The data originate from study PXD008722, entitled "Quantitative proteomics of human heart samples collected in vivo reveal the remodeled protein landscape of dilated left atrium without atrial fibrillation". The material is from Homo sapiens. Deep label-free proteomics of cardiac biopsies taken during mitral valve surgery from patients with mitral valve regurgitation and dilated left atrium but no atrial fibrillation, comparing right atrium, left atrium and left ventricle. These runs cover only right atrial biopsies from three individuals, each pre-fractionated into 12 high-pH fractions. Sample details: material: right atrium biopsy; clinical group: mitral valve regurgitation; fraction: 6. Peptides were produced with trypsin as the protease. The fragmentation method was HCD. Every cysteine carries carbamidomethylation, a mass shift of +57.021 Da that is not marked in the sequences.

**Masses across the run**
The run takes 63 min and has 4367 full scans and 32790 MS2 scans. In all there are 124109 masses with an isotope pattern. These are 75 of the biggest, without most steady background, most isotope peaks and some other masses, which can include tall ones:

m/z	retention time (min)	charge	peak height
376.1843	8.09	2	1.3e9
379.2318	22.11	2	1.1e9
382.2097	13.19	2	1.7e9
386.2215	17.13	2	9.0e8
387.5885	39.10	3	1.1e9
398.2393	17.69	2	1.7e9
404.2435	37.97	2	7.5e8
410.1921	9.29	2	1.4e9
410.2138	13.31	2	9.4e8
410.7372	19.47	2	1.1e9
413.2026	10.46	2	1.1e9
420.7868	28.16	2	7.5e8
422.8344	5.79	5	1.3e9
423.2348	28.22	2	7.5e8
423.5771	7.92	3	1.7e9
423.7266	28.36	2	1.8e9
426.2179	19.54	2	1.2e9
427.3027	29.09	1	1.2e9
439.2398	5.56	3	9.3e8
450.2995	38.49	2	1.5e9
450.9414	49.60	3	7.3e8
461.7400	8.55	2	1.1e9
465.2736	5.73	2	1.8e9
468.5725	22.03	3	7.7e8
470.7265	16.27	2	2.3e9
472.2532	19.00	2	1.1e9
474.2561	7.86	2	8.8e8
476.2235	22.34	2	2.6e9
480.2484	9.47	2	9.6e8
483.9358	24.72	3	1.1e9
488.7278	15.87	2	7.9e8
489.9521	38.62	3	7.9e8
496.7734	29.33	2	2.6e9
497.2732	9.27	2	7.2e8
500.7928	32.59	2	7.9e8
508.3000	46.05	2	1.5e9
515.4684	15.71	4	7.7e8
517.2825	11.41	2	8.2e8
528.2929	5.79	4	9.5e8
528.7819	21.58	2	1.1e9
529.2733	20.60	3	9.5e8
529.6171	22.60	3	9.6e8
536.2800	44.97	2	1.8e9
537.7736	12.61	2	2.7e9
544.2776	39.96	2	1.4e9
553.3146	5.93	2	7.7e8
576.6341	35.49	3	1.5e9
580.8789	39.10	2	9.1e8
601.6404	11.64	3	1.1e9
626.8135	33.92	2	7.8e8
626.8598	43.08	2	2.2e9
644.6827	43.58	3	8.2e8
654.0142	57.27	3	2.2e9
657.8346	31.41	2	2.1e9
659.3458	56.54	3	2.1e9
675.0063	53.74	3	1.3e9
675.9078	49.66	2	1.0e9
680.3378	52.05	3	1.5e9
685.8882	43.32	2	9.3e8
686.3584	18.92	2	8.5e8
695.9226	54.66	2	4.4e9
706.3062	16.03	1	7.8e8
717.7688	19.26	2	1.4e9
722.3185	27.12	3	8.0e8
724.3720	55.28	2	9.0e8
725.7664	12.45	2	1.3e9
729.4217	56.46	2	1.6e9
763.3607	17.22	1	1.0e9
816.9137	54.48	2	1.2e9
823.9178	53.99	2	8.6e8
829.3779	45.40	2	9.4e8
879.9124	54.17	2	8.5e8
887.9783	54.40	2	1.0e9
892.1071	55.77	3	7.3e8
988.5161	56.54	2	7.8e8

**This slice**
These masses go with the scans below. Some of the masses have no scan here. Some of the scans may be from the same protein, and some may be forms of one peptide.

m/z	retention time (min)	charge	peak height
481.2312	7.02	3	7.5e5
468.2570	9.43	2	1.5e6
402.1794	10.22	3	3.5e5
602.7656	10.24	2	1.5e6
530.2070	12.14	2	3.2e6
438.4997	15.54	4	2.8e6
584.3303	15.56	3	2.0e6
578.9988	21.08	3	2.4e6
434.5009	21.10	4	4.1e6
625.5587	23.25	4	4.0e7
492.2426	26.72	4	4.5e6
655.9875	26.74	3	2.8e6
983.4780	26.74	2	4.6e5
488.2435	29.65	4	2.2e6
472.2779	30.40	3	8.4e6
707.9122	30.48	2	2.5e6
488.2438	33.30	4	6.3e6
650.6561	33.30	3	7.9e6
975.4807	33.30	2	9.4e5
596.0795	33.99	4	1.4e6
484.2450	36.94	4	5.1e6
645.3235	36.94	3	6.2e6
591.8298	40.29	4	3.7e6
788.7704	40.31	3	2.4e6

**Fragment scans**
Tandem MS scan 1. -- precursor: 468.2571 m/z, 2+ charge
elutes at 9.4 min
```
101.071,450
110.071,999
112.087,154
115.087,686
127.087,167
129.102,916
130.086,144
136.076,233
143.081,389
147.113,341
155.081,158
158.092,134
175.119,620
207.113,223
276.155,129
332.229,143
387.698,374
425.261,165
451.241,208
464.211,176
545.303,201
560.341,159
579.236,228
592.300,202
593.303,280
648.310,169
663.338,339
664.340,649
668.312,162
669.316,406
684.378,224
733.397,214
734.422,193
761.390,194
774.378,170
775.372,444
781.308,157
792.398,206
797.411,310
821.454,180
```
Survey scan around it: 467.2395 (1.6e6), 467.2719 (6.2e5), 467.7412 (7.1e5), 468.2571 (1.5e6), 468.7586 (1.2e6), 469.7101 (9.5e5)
Peak assignments: 175.119 (y1 +R), 545.303 (y5), 648.310 (b6), 761.390 (b7 +L), 158.092 (y1-NH3), 684.378 (y6-NH3), 207.113 (a2), 733.397 (a7), 112.087 (imm. R-NH3), 136.076 (imm. Y)
Putative IDs:
1. AYREGALR (confidence 0.90)
Protein: Tumor necrosis factor receptor type 1-associated DEATH domain protein (TRADD, Q15628)

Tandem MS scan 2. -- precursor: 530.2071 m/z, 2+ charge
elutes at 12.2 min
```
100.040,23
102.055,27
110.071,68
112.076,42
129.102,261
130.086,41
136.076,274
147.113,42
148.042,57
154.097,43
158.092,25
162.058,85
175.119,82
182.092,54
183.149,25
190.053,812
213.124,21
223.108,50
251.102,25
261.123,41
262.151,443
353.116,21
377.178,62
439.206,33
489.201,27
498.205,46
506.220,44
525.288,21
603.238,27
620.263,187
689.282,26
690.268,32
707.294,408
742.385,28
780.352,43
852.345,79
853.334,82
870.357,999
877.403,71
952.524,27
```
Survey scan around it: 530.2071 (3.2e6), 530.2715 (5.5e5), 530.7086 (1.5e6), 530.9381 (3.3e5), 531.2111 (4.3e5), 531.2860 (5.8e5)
Peak assignments: 175.119 (y1 +R), 262.151 (y2 +S), 377.178 (y3 +D), 506.220 (y4 +E), 620.263 (y5 +N), 707.294 (y6 +S), 870.357 (y7 +Y), 190.053 (b1 +(+42.01)-M(+15.99)), 353.116 (b2 +Y), 158.092 (y1-NH3), 603.238 (y5-NH3), 689.282 (y6-H2O), 690.268 (y6-NH3), 852.345 (y7-H2O), 853.334 (y7-NH3), 162.058 (a1), 498.205 (precursor-CH4SO 2+), 223.108 (int. YS-CO), 251.102 (int. YS), 102.055 (imm. E), 136.076 (imm. Y)
Putative IDs:
1. (+42.01)-M(+15.99)YSNEDSR (confidence 0.99)
Protein: Isoform 10 of Sorbin and SH3 domain-containing protein 2 (SORBS2, O94875-10)

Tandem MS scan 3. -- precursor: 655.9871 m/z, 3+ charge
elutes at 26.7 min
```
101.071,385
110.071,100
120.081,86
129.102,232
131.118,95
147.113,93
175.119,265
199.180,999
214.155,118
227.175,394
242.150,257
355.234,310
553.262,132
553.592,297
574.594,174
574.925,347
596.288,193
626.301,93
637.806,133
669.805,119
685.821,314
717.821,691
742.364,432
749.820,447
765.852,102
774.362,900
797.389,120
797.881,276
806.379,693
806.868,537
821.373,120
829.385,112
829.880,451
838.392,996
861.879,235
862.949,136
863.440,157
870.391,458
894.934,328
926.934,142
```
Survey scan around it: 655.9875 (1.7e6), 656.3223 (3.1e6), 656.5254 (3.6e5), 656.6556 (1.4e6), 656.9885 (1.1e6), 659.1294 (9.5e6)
Peak assignments: 175.119 (y1 +R), 596.288 (y9 2+), 669.805 (y10 2+ +M(+15.99)), 749.820 (y11 2+ +C), 870.391 (y13 2+ +QL), 926.934 (y14 2+ +L), 227.175 (b2 +IL), 355.234 (b3 +Q), 637.806 (y10-CH4SO 2+), 717.821 (y11-CH4SO 2+), 838.392 (y13-CH4SO 2+), 861.879 (y13-NH3 2+), 894.934 (y14-CH4SO 2+), 199.180 (a2), 101.071 (imm. Q), 110.071 (imm. H)
Putative IDs:
1. ILQLCM(+15.99)GNHELYM(+15.99)RR (confidence 0.99)
Protein: Ezrin (EZR, P15311)

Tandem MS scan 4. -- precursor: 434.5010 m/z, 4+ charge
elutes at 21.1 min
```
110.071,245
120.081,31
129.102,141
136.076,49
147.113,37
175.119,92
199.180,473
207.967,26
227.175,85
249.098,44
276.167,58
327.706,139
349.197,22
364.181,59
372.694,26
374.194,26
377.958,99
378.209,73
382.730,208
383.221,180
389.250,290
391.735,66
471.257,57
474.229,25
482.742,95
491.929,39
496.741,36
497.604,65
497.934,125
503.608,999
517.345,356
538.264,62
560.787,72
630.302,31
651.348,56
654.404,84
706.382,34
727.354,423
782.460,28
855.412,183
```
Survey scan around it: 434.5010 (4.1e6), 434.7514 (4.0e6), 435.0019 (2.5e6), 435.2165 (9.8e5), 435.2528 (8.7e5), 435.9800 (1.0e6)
Peak assignments: 175.119 (y1 +R), 276.167 (y2 +T), 389.250 (y3 +L), 517.345 (y4 +K), 654.404 (y5 +H), 327.706 (y5 2+), 782.460 (y6 +Q), 391.735 (y6 2+), 706.382 (y11 2+), 471.257 (y11 3+), 503.608 (y12 3+ +P), 377.958 (y12 4+), 227.175 (b2 +LI), 382.730 (y6-H2O 2+), 383.221 (y6-NH3 2+), 199.180 (a2), 727.354 (int. PQRVMD), 110.071 (imm. H), 378.209 (y12 4+ 13C)
Putative IDs:
1. LIPQRVMDQHKLTR (confidence 0.99)
Protein: Ezrin (EZR, P15311)

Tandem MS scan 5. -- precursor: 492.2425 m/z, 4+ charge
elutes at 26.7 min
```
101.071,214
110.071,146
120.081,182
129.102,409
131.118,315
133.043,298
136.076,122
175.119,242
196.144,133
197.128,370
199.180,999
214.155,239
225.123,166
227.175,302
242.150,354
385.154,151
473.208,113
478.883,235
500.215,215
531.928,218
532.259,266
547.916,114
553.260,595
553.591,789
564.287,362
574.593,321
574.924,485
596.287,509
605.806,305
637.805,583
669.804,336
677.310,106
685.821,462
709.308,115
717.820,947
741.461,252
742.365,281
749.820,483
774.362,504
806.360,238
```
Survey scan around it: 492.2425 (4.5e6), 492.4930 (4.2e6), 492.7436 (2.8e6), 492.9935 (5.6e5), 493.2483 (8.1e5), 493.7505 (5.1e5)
The same neutral mass as scan 3, in a different charge state and at about the same time. Shared peaks include that scan's b2, y1, y9 2+, y10 2+ and y11 2+.
Peak assignments: 175.119 (y1 +R), 596.287 (y9 2+), 669.804 (y10 2+ +M(+15.99)), 749.820 (y11 2+ +C), 500.215 (y11 3+), 806.360 (y12 2+ +L), 227.175 (b2 +IL), 564.287 (y9-CH4SO 2+), 637.805 (y10-CH4SO 2+), 717.820 (y11-CH4SO 2+), 774.362 (y12-CH4SO 2+), 199.180 (a2), 101.071 (imm. Q), 110.071 (imm. H), 133.043 (imm. C(cam)), 136.076 (imm. Y)
Putative IDs:
1. ILQLCM(+15.99)GNHELYM(+15.99)RR (confidence 0.90)
Protein: Ezrin (EZR, P15311)

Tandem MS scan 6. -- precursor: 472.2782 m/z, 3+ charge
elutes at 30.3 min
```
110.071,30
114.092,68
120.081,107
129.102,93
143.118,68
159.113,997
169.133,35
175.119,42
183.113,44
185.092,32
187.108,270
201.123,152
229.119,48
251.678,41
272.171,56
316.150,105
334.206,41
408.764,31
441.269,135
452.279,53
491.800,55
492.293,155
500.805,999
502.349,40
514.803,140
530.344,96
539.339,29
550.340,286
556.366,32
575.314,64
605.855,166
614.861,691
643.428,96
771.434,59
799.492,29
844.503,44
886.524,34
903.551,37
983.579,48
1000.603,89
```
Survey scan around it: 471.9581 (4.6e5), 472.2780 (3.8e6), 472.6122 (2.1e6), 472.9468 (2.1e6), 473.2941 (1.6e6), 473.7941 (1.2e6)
Peak assignments: 175.119 (y1 +R), 272.171 (y2 +P), 556.366 (y4 +KR), 408.764 (y6 2+ +FL), 903.551 (y7 +S), 452.279 (y7 2+), 1000.603 (y8 +P), 500.805 (y8 2+), 550.340 (y9 2+ +V), 614.861 (y10 2+ +E), 187.108 (b2 +SV), 316.150 (b3 +E), 539.339 (y4-NH3), 799.492 (y6-NH3), 886.524 (y7-NH3), 983.579 (y8-NH3), 491.800 (y8-H2O 2+), 492.293 (y8-NH3 2+), 605.855 (y10-H2O 2+), 159.113 (a2), 185.092 (int. PS), 201.123 (int. VE-CO), 229.119 (int. VE), 120.081 (imm. F)
Putative IDs:
1. SVEVPSFLKRPR (confidence 0.99)
Protein: Isoform 10 of Sorbin and SH3 domain-containing protein 2 (SORBS2, O94875-10)

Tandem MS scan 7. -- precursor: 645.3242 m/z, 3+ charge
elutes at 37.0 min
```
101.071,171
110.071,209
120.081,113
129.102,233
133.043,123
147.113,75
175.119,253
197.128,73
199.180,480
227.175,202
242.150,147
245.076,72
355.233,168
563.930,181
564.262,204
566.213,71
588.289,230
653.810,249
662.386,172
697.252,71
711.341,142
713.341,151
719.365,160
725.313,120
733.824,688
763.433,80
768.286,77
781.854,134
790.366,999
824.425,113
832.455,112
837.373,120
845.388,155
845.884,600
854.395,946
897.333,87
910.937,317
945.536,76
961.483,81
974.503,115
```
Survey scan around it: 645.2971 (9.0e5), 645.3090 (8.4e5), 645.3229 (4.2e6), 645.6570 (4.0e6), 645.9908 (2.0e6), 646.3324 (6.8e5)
Compared with scan 3, the neutral mass is about 31.99 Da lighter. Shared peaks include that scan's b2, b3 and y1. Shifted by that mass, divided by the ion's charge: that scan's y10 2+ to 653.810, y11 2+ to 733.824, y13 2+ to 854.395, y14 2+ to 910.937.
Peak assignments: 175.119 (y1 +R), 588.289 (y9 2+), 653.810 (y10 2+ +M), 733.824 (y11 2+ +C), 790.366 (y12 2+ +L), 854.395 (y13 2+ +Q), 910.937 (y14 2+ +L), 227.175 (b2 +IL), 355.233 (b3 +Q), 725.313 (y11-NH3 2+), 781.854 (y12-NH3 2+), 845.388 (y13-H2O 2+), 845.884 (y13-NH3 2+), 199.180 (a2), 242.150 (int. LQ), 101.071 (imm. Q), 110.071 (imm. H), 133.043 (imm. C(cam))
Putative IDs:
1. ILQLCMGNHELYMRR (confidence 0.99)
Protein: Ezrin (EZR, P15311)

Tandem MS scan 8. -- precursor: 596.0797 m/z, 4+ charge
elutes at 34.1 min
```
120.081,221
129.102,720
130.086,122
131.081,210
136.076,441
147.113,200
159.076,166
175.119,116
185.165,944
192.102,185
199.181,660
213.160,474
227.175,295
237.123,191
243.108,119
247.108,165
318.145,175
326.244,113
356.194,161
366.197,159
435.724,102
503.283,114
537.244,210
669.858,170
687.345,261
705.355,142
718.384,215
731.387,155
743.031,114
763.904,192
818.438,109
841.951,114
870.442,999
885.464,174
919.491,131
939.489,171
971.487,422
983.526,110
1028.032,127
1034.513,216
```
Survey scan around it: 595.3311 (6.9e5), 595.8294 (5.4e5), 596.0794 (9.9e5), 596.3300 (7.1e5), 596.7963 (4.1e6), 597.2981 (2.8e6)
Peak assignments: 147.113 (y1 +K), 763.904 (y13 2+), 841.951 (y15 2+ +GV), 885.464 (y16 2+ +S), 971.487 (y18 2+ +GD), 1028.032 (y19 2+ +L), 213.160 (b2 +VI), 326.244 (b3 +I), 129.102 (y1-H2O), 130.086 (y1-NH3), 939.489 (y18-CH4SO 2+), 185.165 (a2), 136.076 (imm. Y)
Putative IDs:
1. VIILGDSGVGKTSLM(+15.99)NQYVNKK isolated at M+1 (confidence 0.90)
Protein: Ras-related protein Rab-7a (RAB7A, P51149)

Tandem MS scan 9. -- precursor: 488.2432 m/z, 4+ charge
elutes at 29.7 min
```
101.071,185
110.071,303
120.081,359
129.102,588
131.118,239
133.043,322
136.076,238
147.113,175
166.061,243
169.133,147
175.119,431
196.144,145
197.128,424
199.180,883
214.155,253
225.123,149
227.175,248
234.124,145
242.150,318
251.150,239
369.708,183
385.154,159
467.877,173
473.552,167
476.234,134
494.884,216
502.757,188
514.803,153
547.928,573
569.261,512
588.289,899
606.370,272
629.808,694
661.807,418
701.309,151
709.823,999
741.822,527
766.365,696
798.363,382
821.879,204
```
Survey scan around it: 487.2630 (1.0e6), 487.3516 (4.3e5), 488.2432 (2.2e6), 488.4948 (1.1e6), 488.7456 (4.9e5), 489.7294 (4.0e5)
Against scan 3, the neutral mass is about 16.00 Da lighter. Shared peaks include that scan's b2 and y1. Moved by the same mass, divided by the ion's charge: that scan's y9 2+ to 588.289, y10 2+ to 661.807, y11 2+ to 741.822.
Peak assignments: 175.119 (y1 +R), 369.708 (y5 2+), 502.757 (y7 2+ +HE), 588.289 (y9 2+ +GN), 661.807 (y10 2+ +M(+15.99)), 741.822 (y11 2+ +C), 494.884 (y11 3+), 798.363 (y12 2+ +L), 227.175 (b2 +IL), 629.808 (y10-CH4SO 2+), 709.823 (y11-CH4SO 2+), 766.365 (y12-CH4SO 2+), 199.180 (a2), 101.071 (imm. Q), 110.071 (imm. H), 133.043 (imm. C(cam)), 136.076 (imm. Y)
Putative IDs:
1. ILQLCM(+15.99)GNHELYMRR (confidence 0.99)
Protein: Ezrin (EZR, P15311)

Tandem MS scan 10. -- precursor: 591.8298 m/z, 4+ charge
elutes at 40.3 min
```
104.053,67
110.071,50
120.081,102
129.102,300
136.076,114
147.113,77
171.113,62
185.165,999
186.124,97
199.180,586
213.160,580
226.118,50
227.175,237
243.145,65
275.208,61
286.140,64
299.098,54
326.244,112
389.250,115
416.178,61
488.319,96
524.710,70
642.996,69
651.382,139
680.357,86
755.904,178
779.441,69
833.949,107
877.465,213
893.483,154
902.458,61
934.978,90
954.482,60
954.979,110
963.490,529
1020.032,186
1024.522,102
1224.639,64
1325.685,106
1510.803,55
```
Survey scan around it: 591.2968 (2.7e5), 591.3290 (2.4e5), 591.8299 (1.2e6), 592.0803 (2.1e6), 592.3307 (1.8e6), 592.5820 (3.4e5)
Peak assignments: 147.113 (y1 +K), 275.208 (y2 +K), 389.250 (y3 +N), 488.319 (y4 +V), 651.382 (y5 +Y), 779.441 (y6 +Q), 893.483 (y7 +N), 1024.522 (y8 +M), 1224.639 (y10 +SL), 1325.685 (y11 +T), 1510.803 (y13 +GK), 755.904 (y13 2+), 833.949 (y15 2+ +GV), 877.465 (y16 2+ +S), 934.978 (y17 2+ +D), 963.490 (y18 2+ +G), 1020.032 (y19 2+ +L), 680.357 (y19 3+), 213.160 (b2 +VI), 326.244 (b3 +I), 129.102 (y1-H2O), 954.482 (y18-H2O 2+), 954.979 (y18-NH3 2+), 185.165 (a2), 171.113 (int. LG), 186.124 (int. GK), 199.180 (int. II-CO), 227.175 (int. II), 243.145 (int. NK), 286.140 (int. LGD), 104.053 (imm. M), 136.076 (imm. Y)
Putative IDs:
1. VIILGDSGVGKTSLMNQYVNKK (confidence 0.99)
Protein: Ras-related protein Rab-7a (RAB7A, P51149)

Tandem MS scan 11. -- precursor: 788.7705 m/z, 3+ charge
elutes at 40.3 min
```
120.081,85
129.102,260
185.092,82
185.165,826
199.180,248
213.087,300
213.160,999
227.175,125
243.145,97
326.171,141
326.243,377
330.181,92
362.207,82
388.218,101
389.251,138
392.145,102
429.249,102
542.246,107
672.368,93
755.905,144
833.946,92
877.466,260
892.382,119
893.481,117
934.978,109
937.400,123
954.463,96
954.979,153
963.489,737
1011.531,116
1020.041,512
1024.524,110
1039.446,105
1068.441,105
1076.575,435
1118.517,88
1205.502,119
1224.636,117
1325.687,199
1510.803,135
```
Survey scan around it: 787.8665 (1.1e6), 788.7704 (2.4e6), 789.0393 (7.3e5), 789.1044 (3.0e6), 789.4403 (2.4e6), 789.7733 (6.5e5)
The same neutral mass as scan 10, at another charge and at about the same time. Recurring here: scan 10's y11, y13, y13 2+, y15 2+, y16 2+, y17 2+, y18 2+ and y19 2+.
Peak assignments: 389.251 (y3 +NKK), 893.481 (y7), 1024.524 (y8 +M), 1224.636 (y10 +SL), 1325.687 (y11 +T), 1510.803 (y13 +GK), 755.905 (y13 2+), 833.946 (y15 2+ +GV), 877.466 (y16 2+ +S), 934.978 (y17 2+ +D), 963.489 (y18 2+ +G), 1020.041 (y19 2+ +L), 1076.575 (y20 2+ +I), 213.160 (b2 +VI), 326.243 (b3 +I), 129.102 (y1-H2O), 954.979 (y18-NH3 2+), 185.165 (a2), 199.180 (int. II-CO), 227.175 (int. II), 243.145 (int. NK)
Putative IDs:
1. VIILGDSGVGKTSLMNQYVNKK (confidence 0.99)
Protein: Ras-related protein Rab-7a (RAB7A, P51149)

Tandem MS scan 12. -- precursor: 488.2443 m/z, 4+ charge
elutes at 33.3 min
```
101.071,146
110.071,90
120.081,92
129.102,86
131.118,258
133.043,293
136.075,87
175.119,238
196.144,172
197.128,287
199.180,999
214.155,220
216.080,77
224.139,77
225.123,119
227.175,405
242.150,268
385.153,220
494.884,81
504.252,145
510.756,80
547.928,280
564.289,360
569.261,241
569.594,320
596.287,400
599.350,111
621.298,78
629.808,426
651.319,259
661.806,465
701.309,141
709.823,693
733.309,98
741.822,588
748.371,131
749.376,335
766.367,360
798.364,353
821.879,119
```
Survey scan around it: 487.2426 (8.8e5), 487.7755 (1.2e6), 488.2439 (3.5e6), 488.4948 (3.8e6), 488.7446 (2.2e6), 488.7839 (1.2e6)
Same precursor as scan 9, but 4 min later. A modification may sit on another residue here, which would move the fragments between the two sites. The peaks in common include scan 9's b2, y1, y10 2+, y11 2+, y11 3+ and y12 2+.
Peak assignments: 175.119 (y1 +R), 510.756 (y7 2+), 596.287 (y9 2+ +GN), 661.806 (y10 2+ +M), 741.822 (y11 2+ +C), 494.884 (y11 3+), 798.364 (y12 2+ +L), 227.175 (b2 +IL), 564.289 (y9-CH4SO 2+), 629.808 (y10-CH4SO 2+), 709.823 (y11-CH4SO 2+), 733.309 (y11-NH3 2+), 766.367 (y12-CH4SO 2+), 199.180 (a2), 101.071 (imm. Q), 110.071 (imm. H), 133.043 (imm. C(cam)), 136.075 (imm. Y)
Putative IDs:
1. ILQLCMGNHELYM(+15.99)RR (confidence 0.99)
Protein: Ezrin (EZR, P15311)

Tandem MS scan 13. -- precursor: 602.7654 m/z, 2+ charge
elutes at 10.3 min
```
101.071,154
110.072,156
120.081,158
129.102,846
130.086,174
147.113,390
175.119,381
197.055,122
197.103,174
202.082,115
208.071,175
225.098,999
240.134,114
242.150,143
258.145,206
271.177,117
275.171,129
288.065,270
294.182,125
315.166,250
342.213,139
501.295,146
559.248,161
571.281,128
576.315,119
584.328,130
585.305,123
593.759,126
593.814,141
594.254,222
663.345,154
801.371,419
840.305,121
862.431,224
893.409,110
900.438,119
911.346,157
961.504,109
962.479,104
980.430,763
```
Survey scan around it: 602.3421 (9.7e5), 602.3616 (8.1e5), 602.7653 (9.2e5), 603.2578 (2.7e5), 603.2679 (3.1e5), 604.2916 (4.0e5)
Peak assignments: 147.113 (y1 +K), 294.182 (y2 +F), 576.315 (y5 +PNA), 663.345 (y6 +S), 980.430 (y9 +SDN(+0.98)), 559.248 (y10 2+ +H), 225.098 (b2 +SH), 840.305 (b8), 911.346 (b9 +A), 129.102 (y1-H2O), 130.086 (y1-NH3), 197.103 (a2), 593.759 (precursor-H2O 2+), 594.254 (precursor-NH3 2+), 110.072 (imm. H), 120.081 (imm. F)
Putative IDs:
1. SHSDN(+0.98)SPNAFK (confidence 0.98)
Protein: Isoform 10 of Sorbin and SH3 domain-containing protein 2 (SORBS2, O94875-10) (or a close relative)

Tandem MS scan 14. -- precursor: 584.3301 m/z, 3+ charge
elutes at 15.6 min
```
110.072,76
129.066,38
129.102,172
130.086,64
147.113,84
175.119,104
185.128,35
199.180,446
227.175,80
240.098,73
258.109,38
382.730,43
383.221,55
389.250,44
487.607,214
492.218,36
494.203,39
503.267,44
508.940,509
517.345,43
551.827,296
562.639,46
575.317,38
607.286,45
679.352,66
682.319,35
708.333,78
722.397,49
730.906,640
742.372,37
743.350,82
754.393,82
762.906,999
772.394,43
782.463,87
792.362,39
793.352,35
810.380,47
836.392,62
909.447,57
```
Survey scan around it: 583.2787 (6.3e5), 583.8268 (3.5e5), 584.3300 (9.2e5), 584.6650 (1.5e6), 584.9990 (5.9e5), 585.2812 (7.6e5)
Relative to scan 4, this peptide measures about 15.99 Da heavier. Recurring here: scan 4's b2, y1, y3, y4 and y6. Moved by the same mass, divided by the ion's charge: that scan's y12 3+ to 508.940.
Peak assignments: 175.119 (y1 +R), 389.250 (y3 +LT), 517.345 (y4 +K), 782.463 (y6 +QH), 762.906 (y12 2+), 508.940 (y12 3+), 227.175 (b2 +LI), 382.730 (y6-H2O 2+), 383.221 (y6-NH3 2+), 730.906 (y12-CH4SO 2+), 754.393 (y12-NH3 2+), 199.180 (a2), 743.350 (int. PQRVM(+15.99)D), 110.072 (imm. H)
Putative IDs:
1. LIPQRVM(+15.99)DQHKLTR (confidence 0.90)
Protein: Ezrin (EZR, P15311)
Likely interfering peptide: IAM(+15.99)QTLDM(+15.99)GR [z=2] - 185.128 (b2), 494.203 (y4), 607.286 (y5), 708.333 (y6), 836.392 (y7)

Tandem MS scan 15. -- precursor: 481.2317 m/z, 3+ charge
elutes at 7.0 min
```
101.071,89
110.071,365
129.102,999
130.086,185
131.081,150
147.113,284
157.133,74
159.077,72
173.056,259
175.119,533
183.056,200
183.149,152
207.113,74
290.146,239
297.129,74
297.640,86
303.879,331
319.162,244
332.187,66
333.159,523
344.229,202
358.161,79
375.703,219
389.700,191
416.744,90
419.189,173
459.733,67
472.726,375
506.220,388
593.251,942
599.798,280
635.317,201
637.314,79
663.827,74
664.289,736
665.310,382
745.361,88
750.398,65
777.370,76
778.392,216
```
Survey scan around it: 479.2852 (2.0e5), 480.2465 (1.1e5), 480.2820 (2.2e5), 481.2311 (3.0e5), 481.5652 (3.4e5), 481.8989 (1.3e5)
Peak assignments: 175.119 (y1 +R), 290.146 (y2 +D), 419.189 (y3 +E), 506.220 (y4 +S), 593.251 (y5 +S), 297.129 (y5 2+), 664.289 (y6 +A), 777.370 (y7 +L), 599.798 (y11 2+), 635.317 (y12 2+ +A), 663.827 (y13 2+ +G), 173.056 (b2 +DG), 297.640 (b6 2+), 665.310 (b7 +A), 333.159 (b7 2+), 778.392 (b8 +L), 389.700 (b8 2+), 459.733 (b10-H2O 2+), 637.314 (a7), 750.398 (a8), 131.081 (int. AS-CO), 159.077 (int. AS), 110.071 (imm. H)
Putative IDs:
1. DGAHRGALASSEDR (confidence 0.99)
Protein: Tapasin-related protein (TAPBPL, Q9BX59)

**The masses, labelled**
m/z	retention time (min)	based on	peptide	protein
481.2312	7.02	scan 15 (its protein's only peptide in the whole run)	DGAHRGALASSEDR	TAPBPL (rests on one peptide)
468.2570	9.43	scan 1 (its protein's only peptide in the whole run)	AYREGALR	TRADD (rests on one peptide)
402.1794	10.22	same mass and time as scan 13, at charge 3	SHSDN(+0.98)SPNAFK	SORBS2 (or a close relative)
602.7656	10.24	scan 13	SHSDN(+0.98)SPNAFK	SORBS2 (or a close relative)
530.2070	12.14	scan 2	(+42.01)-M(+15.99)YSNEDSR	SORBS2
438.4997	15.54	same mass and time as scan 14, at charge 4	LIPQRVM(+15.99)DQHKLTR	EZR
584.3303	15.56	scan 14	LIPQRVM(+15.99)DQHKLTR	EZR
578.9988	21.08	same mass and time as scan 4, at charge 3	LIPQRVMDQHKLTR	EZR
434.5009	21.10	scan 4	LIPQRVMDQHKLTR	EZR
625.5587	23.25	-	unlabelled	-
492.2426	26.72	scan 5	ILQLCM(+15.99)GNHELYM(+15.99)RR	EZR
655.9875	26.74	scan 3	ILQLCM(+15.99)GNHELYM(+15.99)RR	EZR
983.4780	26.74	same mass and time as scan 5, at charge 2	ILQLCM(+15.99)GNHELYM(+15.99)RR	EZR
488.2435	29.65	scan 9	ILQLCM(+15.99)GNHELYMRR	EZR
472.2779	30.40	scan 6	SVEVPSFLKRPR	SORBS2
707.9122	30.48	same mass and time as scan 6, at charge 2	SVEVPSFLKRPR	SORBS2
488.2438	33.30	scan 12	ILQLCMGNHELYM(+15.99)RR	EZR
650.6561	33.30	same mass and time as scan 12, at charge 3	ILQLCMGNHELYM(+15.99)RR	EZR
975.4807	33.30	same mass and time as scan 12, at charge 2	ILQLCMGNHELYM(+15.99)RR	EZR
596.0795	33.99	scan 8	VIILGDSGVGKTSLM(+15.99)NQYVNKK isolated at M+1	RAB7A
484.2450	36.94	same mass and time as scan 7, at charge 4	ILQLCMGNHELYMRR	EZR
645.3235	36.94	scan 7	ILQLCMGNHELYMRR	EZR
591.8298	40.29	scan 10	VIILGDSGVGKTSLMNQYVNKK	RAB7A
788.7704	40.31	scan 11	VIILGDSGVGKTSLMNQYVNKK	RAB7A

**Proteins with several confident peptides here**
- Scans 2, 6 and 13: 3 peptides of Isoform 10 of Sorbin and SH3 domain-containing protein 2 (SORBS2, O94875-10). These scans cover residues 1-8, 88-99 and 331-341 of its 824 residues. 1 of the peptides could also come from a close relative.
- Scans 3, 4, 5, 7, 9, 12 and 14: 2 peptides of Ezrin (EZR, P15311). These scans cover residues 152-165 and 280-294 of its 586 residues.